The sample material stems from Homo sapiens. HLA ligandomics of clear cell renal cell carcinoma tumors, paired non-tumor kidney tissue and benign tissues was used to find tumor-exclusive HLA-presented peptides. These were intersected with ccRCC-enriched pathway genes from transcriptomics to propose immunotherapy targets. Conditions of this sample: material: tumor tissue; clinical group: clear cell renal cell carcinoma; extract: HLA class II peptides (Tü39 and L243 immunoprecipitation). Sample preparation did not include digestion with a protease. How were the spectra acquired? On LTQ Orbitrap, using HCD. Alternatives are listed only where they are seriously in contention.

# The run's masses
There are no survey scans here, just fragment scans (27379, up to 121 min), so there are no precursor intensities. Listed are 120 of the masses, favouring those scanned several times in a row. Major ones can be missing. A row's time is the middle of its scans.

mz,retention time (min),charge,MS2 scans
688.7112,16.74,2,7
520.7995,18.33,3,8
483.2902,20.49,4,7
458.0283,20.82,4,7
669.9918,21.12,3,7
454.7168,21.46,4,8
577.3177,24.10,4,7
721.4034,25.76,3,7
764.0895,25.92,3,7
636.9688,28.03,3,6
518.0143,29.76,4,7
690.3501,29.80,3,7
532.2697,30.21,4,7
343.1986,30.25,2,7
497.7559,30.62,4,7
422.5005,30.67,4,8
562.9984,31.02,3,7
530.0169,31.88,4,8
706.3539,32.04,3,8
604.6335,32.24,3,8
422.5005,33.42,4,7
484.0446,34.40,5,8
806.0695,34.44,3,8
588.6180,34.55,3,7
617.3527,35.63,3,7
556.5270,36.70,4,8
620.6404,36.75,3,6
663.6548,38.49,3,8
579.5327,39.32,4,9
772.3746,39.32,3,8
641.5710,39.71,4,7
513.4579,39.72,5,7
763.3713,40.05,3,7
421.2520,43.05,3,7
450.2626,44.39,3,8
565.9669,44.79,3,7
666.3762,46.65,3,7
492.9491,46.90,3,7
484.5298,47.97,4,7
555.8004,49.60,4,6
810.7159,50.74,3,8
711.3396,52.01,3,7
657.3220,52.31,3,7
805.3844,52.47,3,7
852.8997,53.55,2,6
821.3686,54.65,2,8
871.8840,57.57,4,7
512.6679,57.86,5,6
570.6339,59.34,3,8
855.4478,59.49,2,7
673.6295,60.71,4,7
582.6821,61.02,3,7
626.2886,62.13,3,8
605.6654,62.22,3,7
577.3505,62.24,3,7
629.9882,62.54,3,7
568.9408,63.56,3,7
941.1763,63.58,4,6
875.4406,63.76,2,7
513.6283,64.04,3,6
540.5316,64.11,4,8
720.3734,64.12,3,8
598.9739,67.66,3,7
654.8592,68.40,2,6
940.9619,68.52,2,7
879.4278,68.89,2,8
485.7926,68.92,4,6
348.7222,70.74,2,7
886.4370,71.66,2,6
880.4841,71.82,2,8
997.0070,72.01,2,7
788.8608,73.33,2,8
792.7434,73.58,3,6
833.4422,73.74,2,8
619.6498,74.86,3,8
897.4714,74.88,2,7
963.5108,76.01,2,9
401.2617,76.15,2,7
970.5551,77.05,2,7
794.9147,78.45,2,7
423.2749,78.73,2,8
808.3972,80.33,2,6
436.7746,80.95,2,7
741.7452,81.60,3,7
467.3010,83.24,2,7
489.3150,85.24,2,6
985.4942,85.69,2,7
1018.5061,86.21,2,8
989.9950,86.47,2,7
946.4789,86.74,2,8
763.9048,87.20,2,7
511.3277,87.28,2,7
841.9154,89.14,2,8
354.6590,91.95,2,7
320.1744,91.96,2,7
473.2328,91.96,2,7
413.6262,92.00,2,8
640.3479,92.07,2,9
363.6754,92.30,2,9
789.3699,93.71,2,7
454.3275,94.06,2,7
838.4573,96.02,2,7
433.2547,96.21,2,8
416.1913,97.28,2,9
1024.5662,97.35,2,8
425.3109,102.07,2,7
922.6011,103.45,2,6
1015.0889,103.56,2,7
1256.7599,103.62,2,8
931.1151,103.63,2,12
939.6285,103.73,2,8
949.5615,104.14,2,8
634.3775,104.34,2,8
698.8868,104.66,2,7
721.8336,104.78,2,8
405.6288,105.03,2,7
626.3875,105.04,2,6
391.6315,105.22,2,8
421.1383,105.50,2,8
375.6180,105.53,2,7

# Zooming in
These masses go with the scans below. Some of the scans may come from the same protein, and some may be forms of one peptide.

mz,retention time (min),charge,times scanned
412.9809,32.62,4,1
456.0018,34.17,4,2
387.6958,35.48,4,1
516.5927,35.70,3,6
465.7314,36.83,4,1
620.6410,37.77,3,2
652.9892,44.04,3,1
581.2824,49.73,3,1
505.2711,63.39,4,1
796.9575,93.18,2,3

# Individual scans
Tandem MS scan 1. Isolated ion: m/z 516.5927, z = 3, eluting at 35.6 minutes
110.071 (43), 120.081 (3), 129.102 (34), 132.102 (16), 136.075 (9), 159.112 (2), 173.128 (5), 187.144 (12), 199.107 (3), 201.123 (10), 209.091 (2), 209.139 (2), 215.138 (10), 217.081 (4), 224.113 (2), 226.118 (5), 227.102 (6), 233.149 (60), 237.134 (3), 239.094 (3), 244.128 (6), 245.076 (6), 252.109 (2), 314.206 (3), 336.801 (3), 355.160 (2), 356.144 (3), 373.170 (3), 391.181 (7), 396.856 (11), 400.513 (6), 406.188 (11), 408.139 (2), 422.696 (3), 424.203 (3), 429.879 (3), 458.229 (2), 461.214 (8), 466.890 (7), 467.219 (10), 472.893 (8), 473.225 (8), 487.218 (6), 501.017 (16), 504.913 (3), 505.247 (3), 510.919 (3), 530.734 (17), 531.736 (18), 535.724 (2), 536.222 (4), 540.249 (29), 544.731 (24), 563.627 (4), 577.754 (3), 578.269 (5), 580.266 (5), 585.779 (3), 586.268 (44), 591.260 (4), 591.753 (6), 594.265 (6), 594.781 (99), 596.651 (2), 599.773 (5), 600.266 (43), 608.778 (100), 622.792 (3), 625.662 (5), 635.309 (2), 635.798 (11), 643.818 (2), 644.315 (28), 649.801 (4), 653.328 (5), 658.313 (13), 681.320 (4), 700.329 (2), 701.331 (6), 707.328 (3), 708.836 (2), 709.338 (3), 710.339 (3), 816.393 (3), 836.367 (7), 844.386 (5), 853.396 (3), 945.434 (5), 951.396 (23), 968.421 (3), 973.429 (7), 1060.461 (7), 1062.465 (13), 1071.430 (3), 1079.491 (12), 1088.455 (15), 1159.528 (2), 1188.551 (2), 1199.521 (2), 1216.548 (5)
Marked peaks:
b_10++	608.778
y_2+	233.149
Imm-H	110.071
b_10-NH3++	600.266
b_9++	540.249
y_11-NH3++	644.315
b_9-NH3++	531.736
y_1+	132.102
b_9-NH3+	1062.465
b_11++	658.313
b_9+	1079.491
y_2-H2O+	215.138
int. VT	201.123
Imm-Y	136.075
int. CRVN	473.225
b_2-NH3+	227.102
b_2+	244.128
y_12-H2O++	701.331
int. DE	245.076
int. VT-CO	173.128
b_10-H2O++	599.773
b_10+	1216.548
b_2-H2O+	226.118
int. DE-CO	217.081
b_11-NH3++	649.801
y_12++	710.339
precursor-NH3+++	510.919
b_3-NH3+	356.144
int. HV	237.134
y_3-H2O+	314.206
b_3+	373.170
b_12++ M+1	709.338
y_11-H2O++	643.818
b_10-NH3+	1199.521
int. HV-CO	209.139
a_10+	1188.551
b_12++	708.836
int. NH	252.109
b_3-H2O+	355.160
int. NH-CO	224.113
int. DEY	408.139
b_12-NH3++	700.329
Candidate: KDEYACRVNHVTL
Match probability: 99%
From: Beta-2-microglobulin (B2M, P61769)

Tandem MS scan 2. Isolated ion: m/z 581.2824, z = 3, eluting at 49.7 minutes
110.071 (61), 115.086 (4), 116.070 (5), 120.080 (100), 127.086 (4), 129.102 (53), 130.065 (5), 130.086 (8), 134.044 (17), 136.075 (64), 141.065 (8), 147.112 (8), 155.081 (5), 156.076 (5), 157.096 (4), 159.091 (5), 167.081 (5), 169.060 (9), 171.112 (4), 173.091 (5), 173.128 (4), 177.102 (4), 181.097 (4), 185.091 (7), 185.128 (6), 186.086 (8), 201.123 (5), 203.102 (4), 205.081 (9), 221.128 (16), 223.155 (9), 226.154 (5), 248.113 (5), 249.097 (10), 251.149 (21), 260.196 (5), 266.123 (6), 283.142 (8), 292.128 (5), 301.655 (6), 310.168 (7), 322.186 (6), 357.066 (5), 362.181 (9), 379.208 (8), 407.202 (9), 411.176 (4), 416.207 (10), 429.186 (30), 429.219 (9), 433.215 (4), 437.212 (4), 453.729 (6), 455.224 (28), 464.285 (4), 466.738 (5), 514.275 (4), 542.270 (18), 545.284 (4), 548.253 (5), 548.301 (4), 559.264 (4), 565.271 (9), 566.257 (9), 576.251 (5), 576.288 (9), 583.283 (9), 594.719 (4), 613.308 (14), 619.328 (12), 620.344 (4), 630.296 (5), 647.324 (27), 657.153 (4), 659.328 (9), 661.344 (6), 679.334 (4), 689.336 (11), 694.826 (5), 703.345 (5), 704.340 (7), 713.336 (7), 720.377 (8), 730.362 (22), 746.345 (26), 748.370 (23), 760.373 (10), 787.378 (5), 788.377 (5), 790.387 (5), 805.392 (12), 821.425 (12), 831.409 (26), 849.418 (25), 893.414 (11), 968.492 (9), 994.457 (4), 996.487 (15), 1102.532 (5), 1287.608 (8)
Marked peaks:
Imm-F	120.080
Imm-Y	136.075
Imm-H	110.071
int. YQH	429.186
y_4+	455.224
b_6+	647.324
b_8-H2O+	831.409
y_6+	746.345
b_8+	849.418
b_7+	748.370
b_7-H2O+	730.362
int. HL	251.149
int. YQHL	542.270
y_1+	134.044
b_9+	996.487
a_8+	821.425
a_6+	619.328
y_7+	893.414
b_13-H2O++	760.373
b_8-H2O++	416.207
a_9+	968.492
y_2+	205.081
b_4+	429.219
y_5-H2O+	565.271
b_5+	576.288
int. HL-CO	223.155
y_5-NH3+	566.257
y_5+	583.283
b_2-NH3+	169.060
a_7+	720.377
b_11+	1287.608
y_5-H2O++	283.142
b_2+	186.086
int. QHL	379.208
int. TT-H2O	185.091
int. QH	266.123
int. HLA	322.186
int. LA	185.128
int. FYQH	576.251
int. AT	173.091
int. AT-H2O	155.081
b_6-NH3+	630.296
int. YQ	292.128
y_9++	548.253
y_8+	994.457
b_5-NH3+	559.264
int. TT	203.102
y_4-H2O+	437.212
Candidate: ANSRFATTFYQHLAD
Match probability: 99%
From: Antithrombin-III (SERPINC1, P01008)

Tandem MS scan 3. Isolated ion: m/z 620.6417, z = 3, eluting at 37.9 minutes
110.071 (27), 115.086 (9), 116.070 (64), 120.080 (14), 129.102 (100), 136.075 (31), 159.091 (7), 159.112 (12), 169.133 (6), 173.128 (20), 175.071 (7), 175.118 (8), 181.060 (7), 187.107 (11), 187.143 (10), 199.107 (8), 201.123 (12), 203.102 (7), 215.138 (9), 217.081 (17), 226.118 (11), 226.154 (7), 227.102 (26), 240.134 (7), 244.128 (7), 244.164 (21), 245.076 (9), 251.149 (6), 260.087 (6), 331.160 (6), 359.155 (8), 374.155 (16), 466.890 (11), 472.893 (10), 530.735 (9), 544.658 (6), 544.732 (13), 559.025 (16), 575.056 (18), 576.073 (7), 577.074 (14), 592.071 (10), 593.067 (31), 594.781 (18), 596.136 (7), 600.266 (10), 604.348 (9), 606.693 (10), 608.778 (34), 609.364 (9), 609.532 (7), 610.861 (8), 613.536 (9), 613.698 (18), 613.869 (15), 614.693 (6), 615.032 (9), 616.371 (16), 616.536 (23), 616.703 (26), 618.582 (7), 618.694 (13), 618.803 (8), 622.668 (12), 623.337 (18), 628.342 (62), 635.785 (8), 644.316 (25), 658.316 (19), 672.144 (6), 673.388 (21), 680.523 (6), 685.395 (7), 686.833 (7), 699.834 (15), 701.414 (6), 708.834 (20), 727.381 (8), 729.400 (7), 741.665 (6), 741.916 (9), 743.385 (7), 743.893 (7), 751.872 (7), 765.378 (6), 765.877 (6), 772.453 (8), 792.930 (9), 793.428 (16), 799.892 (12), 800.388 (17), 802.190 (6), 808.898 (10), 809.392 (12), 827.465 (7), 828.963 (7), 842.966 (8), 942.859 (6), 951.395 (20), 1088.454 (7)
Compared with scan 1, the neutral mass is about 312.15 Da heavier. Shared peaks include that scan's b_2+, b_10++, b_11++ and b_12++.
Marked peaks:
y_1+	116.070
b_10++	608.778
Imm-Y	136.075
Imm-H	110.071
b_2-NH3+	227.102
b_12++	708.834
b_11++	658.316
b_14-NH3++	800.388
b_12-H2O++	699.834
b_14-H2O++	799.892
b_2-H2O+	226.118
b_14++	808.898
b_10-NH3++	600.266
y_11-NH3++	618.803
b_2+	244.128
b_13++ M+1	765.877
b_13++	765.378
y_3+	331.160
Candidate: KDEYACRVNHVTLSQP
Match probability: 90%
From: Beta-2-microglobulin (B2M, P61769)

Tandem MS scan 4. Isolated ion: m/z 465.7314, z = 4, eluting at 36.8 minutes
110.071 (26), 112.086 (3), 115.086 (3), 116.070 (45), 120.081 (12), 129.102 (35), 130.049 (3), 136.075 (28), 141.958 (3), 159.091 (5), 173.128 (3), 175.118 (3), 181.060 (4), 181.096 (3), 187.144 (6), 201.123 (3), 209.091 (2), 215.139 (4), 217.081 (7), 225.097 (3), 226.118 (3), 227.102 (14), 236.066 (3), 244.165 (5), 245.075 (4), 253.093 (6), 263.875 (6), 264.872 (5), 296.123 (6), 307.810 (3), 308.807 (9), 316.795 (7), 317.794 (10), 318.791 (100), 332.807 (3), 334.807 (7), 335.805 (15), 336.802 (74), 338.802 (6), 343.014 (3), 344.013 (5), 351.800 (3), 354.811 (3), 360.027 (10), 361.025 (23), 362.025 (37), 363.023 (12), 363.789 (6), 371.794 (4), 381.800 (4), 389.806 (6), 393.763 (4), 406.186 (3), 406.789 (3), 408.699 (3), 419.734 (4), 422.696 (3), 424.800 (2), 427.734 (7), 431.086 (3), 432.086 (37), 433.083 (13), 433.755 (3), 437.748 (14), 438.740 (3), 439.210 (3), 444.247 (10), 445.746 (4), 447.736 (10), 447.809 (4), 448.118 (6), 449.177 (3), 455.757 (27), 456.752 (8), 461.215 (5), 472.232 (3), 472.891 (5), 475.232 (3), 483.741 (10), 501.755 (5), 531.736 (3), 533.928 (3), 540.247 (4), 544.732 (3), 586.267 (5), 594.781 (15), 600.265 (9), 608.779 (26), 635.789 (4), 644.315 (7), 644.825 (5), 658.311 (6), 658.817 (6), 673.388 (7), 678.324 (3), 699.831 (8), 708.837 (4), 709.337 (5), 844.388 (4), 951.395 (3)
The same neutral mass as scan 3, at another charge. Shared peaks include scan 3's b_10++, b_11++, b_12++ and y_1+.
Marked peaks:
y_1+	116.070
Imm-Y	136.075
Imm-H	110.071
b_10++	608.779
b_2-NH3+	227.102
y_4+	444.247
b_10-NH3++	600.265
b_12-H2O++	699.831
b_11++ M+1	658.817
b_11++	658.311
b_12++ M+1	709.337
b_12+++	472.891
b_12++	708.837
b_9++	540.247
b_2-H2O+	226.118
b_10+++	406.186
b_11+++	439.210
b_9-NH3++	531.736
Imm-R-NH3	112.086
Candidate: KDEYACRVNHVTLSQP
Match probability: 90%
From: Beta-2-microglobulin (B2M, P61769)

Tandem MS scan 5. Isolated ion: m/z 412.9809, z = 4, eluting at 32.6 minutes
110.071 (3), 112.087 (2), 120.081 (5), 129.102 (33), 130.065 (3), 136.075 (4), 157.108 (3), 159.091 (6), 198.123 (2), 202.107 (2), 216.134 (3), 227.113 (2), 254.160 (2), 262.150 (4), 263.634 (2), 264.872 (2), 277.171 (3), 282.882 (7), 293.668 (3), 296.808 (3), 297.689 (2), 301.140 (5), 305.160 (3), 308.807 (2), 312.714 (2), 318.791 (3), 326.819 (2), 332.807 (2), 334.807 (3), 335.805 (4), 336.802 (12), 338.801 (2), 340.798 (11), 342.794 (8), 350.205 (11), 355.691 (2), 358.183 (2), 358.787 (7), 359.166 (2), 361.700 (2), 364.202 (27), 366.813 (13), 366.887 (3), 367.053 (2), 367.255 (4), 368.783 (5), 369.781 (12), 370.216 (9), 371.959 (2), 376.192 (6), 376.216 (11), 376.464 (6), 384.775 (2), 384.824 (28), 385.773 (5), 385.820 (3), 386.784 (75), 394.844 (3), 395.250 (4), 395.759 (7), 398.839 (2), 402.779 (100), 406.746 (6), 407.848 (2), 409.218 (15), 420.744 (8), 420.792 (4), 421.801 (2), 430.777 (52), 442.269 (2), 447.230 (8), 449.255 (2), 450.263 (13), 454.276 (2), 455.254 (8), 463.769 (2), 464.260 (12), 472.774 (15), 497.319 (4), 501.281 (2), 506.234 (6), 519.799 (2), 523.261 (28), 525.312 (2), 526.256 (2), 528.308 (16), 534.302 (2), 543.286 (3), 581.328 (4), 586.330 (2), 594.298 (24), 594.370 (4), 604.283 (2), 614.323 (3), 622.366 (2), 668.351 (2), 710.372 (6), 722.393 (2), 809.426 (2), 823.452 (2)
Marked peaks:
y_4+	523.261
b_5++	364.202
y_5+	594.298
b_8++	528.308
y_3+	409.218
b_7++	464.260
b_9+++	376.216
b_6++	420.744
b_7-H2O++	455.254
y_4-NH3+	506.234
b_5-NH3+	710.372
Imm-W	159.091
Imm-F	120.081
b_3-NH3+	395.250
b_4-NH3+	581.328
b_2++	157.108
y_2-NH3+	305.160
y_6+	722.393
y_7+	809.426
b_6-NH3+	823.452
b_8-NH3++	519.799
Imm-R-NH3	112.087
int. NSR	358.183
y_6++	361.700
b_5-NH3++	355.691
Candidate: RRVWELSKANSRF
Match probability: 99%
From: Antithrombin-III (SERPINC1, P01008)

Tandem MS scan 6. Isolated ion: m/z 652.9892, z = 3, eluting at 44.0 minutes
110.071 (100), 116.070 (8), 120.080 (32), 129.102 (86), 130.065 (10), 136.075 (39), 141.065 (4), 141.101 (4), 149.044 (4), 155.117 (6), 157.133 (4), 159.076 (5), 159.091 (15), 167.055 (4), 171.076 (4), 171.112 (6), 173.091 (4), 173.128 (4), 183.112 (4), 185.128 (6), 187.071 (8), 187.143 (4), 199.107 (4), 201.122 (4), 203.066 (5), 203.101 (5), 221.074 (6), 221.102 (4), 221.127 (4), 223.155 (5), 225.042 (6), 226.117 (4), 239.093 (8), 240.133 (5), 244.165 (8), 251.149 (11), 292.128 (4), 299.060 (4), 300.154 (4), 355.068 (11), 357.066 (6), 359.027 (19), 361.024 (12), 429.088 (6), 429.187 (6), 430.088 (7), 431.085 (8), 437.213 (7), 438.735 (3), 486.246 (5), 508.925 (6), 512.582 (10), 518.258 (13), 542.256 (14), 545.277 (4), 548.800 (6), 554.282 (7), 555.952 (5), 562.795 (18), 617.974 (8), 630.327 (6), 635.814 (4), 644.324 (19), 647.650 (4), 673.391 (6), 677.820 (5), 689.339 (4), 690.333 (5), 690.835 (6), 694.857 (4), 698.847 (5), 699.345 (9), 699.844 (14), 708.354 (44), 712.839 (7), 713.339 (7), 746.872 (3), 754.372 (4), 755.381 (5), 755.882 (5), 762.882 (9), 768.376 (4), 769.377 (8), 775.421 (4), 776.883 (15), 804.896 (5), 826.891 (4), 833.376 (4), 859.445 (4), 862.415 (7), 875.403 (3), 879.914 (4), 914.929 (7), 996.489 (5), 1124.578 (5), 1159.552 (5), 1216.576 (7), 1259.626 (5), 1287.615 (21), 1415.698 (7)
Marked peaks:
Imm-H	110.071
b_12++	708.354
Imm-Y	136.075
Imm-F	120.080
b_11++	644.324
b_10++	562.795
b_13++	776.883
b_12-NH3++	699.844
y_5+	542.256
b_12-H2O++	699.345
b_12+	1415.698
int. HLAD	437.213
y_16++	914.929
b_10-NH3++	554.282
int. YQH	429.187
y_2+	221.074
y_2-H2O+	203.066
b_10+	1124.578
b_13-NH3++	768.376
int. LAD	300.154
y_7+	833.376
b_7+	775.421
b_2-NH3+	183.112
b_11-NH3++	635.814
b_8-NH3+	859.445
b_8++	438.735
Candidate: KANSRFATTFYQHLADS
Match probability: 99%
From: Antithrombin-III (SERPINC1, P01008)

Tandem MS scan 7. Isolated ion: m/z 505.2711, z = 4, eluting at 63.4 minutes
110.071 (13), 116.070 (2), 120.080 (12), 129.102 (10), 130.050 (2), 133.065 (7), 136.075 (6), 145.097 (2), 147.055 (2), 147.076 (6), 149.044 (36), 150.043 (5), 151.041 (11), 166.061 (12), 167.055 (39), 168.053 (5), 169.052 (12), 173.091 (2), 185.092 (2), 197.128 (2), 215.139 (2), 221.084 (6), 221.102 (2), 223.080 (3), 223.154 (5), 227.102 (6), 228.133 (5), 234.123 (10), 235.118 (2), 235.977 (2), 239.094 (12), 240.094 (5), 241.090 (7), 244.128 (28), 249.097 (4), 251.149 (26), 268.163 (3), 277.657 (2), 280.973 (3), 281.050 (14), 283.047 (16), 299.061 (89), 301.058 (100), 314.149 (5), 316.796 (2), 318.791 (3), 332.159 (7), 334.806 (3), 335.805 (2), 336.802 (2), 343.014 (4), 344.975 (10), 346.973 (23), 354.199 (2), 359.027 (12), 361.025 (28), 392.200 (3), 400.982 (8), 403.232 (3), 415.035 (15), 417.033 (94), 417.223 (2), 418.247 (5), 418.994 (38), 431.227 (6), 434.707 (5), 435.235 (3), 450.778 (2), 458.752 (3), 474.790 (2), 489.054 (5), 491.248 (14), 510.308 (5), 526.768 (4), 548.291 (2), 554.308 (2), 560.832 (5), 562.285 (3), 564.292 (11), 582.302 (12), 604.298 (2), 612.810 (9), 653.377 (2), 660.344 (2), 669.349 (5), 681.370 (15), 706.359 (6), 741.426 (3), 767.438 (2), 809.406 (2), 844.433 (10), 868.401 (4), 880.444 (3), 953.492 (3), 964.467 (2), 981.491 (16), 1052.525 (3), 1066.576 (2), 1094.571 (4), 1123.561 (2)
Marked peaks:
y_2+	244.128
b_2+	251.149
y_8+	981.491
b_6+	681.370
y_8++	491.248
Imm-H	110.071
b_5+	582.302
Imm-F	120.080
b_5-H2O+	564.292
y_7+	844.433
y_11++	612.810
int. PSF	332.159
int. PSFV	431.227
y_2-NH3+	227.102
y_1+	147.076
int. PSF-H2O	314.149
a_2+	223.154
y_12++	669.349
y_9++	526.768
y_9+	1052.525
y_10++	562.285
y_6+	741.426
b_4+	435.235
a_5+	554.308
y_8-NH3+	964.467
y_10+	1123.561
a_6+	653.377
y_11-NH3++	604.298
y_12-H2O++	660.344
y_1-NH3+	130.050
b_4-H2O+	417.223
Candidate: IHPSFVLTAAHCLRDIPQ
Match probability: 99%
From: Myeloblastin (PRTN3, P24158)

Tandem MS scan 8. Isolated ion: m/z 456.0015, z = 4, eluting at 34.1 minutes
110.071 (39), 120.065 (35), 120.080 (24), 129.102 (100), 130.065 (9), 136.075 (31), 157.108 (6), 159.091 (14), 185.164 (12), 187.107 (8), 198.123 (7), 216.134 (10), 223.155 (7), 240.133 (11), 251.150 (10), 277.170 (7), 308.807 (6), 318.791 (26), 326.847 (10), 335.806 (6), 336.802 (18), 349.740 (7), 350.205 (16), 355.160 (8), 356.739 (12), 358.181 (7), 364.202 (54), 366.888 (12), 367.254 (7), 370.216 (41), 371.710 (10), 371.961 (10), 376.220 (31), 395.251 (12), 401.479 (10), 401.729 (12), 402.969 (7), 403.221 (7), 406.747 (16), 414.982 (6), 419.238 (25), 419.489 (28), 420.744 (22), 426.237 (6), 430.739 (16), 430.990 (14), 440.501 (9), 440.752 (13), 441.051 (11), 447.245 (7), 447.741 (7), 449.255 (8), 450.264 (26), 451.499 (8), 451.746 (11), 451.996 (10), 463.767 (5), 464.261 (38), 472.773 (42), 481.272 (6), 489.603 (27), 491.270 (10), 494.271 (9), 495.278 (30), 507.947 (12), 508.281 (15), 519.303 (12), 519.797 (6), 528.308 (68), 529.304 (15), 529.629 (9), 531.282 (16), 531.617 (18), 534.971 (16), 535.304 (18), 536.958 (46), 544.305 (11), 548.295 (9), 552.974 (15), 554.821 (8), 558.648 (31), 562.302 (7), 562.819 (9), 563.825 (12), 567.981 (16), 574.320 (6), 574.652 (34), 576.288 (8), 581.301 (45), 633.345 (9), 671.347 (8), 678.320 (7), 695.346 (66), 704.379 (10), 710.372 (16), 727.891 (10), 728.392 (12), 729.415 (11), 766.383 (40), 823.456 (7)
Relative to scan 5, this peptide measures about 172.08 Da heavier. Recurring here: that scan's b_2++, b_5++, b_6++, b_7++, b_8++ and b_9+++. Shifted by that mass, divided by the ion's charge: scan 5's y_3+ to 581.301 (y_5+ here), y_4+ to 695.346 (y_6+ here), y_5+ to 766.383 (y_7+ here), y_6++ to 447.741 (y_8++ here).
Marked peaks:
b_8++	528.308
y_6+	695.346
b_5++	364.202
y_5+	581.301
y_7+	766.383
b_7++	464.261
y_1+	120.065
b_9+++	376.220
b_12+++	495.278
Imm-F	120.080
b_6++	420.744
b_5-NH3+	710.372
b_14+++	567.981
Imm-W	159.091
b_9++	563.825
b_8-H2O++	519.303
b_3-NH3+	395.251
precursor-NH3++++	451.746
b_13+++	544.305
precursor-NH3++++ M+1	451.996
y_4+	494.271
b_9-H2O++	554.821
precursor-H2O++++	451.499
b_6-NH3+	823.456
y_6-NH3+	678.320
y_8++	447.741
int. NSR	358.181
b_2++	157.108
b_8-NH3++	519.797
Candidate: RRVWELSKANSRFAT
Match probability: 99%
From: Antithrombin-III (SERPINC1, P01008)

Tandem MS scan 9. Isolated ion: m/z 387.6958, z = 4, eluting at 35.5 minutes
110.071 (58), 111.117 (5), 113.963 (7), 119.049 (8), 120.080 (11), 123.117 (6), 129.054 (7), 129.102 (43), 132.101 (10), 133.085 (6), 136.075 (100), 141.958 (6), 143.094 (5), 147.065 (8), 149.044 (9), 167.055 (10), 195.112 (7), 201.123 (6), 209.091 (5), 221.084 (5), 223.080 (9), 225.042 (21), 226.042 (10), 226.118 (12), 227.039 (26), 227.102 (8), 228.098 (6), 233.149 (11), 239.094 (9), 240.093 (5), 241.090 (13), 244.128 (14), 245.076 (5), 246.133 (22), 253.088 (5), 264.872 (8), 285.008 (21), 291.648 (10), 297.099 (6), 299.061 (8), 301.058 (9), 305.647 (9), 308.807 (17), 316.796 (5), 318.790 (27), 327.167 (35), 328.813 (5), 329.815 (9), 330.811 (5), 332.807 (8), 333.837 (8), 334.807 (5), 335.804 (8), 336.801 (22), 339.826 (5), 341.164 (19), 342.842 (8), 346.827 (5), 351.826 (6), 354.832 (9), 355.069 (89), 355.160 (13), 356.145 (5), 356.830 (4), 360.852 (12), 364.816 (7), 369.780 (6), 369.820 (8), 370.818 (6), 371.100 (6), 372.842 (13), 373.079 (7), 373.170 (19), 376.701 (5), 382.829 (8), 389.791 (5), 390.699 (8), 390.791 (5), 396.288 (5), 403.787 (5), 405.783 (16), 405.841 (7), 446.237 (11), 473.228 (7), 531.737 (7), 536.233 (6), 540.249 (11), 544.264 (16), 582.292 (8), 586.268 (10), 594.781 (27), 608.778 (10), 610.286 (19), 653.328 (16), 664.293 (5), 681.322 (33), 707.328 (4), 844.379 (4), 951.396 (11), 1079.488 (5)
Same neutral mass as scan 1, at another charge and at about the same time. Recurring here: scan 1's b_2+, b_3+, b_9+, b_9++, b_10++, y_1+ and y_2+.
Marked peaks:
Imm-Y	136.075
Imm-H	110.071
b_3+	373.170
b_2+	244.128
b_3-H2O+	355.160
b_2-H2O+	226.118
b_9++	540.249
y_2+	233.149
y_1+	132.101
b_10++	608.778
b_2-NH3+	227.102
b_9-NH3++	531.737
int. CRVN	473.228
b_4+	536.233
b_3-NH3+	356.145
b_9+	1079.488
Candidate: KDEYACRVNHVTL
Match probability: 99%
From: Beta-2-microglobulin (B2M, P61769)

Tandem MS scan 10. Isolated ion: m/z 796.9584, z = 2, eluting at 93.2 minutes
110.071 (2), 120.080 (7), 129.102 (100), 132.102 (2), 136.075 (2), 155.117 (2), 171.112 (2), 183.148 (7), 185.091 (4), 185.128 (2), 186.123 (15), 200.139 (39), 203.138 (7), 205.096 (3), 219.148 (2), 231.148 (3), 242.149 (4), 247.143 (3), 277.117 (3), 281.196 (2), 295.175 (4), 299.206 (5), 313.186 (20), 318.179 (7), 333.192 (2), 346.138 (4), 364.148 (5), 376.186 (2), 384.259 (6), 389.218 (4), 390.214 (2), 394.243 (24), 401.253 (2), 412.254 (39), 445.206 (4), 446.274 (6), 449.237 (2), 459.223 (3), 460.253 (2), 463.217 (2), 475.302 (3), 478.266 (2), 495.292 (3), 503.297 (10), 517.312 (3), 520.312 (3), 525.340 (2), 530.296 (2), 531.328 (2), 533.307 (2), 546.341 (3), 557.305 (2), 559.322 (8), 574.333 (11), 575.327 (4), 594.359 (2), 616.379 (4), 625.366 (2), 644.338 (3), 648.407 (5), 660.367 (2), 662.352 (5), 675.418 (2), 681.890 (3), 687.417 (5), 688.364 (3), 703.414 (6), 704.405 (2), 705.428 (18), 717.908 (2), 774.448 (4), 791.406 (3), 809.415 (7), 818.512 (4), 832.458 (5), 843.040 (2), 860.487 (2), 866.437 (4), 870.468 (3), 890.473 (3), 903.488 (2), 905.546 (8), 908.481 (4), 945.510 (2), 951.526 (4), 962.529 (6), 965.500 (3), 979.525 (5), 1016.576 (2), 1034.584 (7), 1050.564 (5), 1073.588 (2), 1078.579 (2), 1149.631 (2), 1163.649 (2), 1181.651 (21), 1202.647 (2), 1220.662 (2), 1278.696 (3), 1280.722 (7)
Marked peaks:
b_4+	412.254
b_4-H2O+	394.243
y_11+	1181.651
b_3+	313.186
y_7+	705.428
b_5+	559.322
y_9+	905.546
int. FGL	318.179
Imm-F	120.080
y_2+	203.138
y_10+	1034.584
y_12+	1280.722
a_4+	384.259
int. AKVF	446.274
y_6+	648.407
int. FES	364.148
int. AKV	299.206
b_3-H2O+	295.175
int. GLA	242.149
b_2+	185.091
y_8+	818.512
int. FGLA	389.218
int. FES-H2O	346.138
b_6+	688.364
y_5+	520.312
b_8-H2O+	870.468
int. VFES	463.217
a_5+	531.328
b_10+	1073.588
y_1+	132.102
b_11+	1220.662
a_6+	660.367
int. VFE	376.186
int. GKF	333.192
int. GKFG	390.214
y_10-H2O+	1016.576
y_11-H2O+	1163.649
y_2-H2O+	185.128
b_11-H2O+	1202.647
Candidate: (+42.01)-AAKVFESIGKFGLAL
Match probability: 99%
From: Prohibitin 1 (PHB1, P35232)

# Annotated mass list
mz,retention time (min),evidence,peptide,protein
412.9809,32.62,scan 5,RRVWELSKANSRF,SERPINC1
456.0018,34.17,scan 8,RRVWELSKANSRFAT,SERPINC1
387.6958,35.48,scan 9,KDEYACRVNHVTL,B2M
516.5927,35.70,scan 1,KDEYACRVNHVTL,B2M
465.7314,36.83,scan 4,KDEYACRVNHVTLSQP,B2M
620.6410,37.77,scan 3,KDEYACRVNHVTLSQP,B2M
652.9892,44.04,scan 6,KANSRFATTFYQHLADS,SERPINC1
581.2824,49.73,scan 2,ANSRFATTFYQHLAD,SERPINC1
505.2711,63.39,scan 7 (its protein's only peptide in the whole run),IHPSFVLTAAHCLRDIPQ,PRTN3 (rests on one peptide)
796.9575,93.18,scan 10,(+42.01)-AAKVFESIGKFGLAL,PHB1

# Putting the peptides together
- Scans 1, 3, 4 and 9: 2 peptides of Beta-2-microglobulin (B2M, P61769). These scans cover residues 95-110 of its 119 residues.
- Scans 2, 5, 6 and 8: 4 peptides of Antithrombin-III (SERPINC1, P01008). These scans cover residues 78-101 of its 464 residues.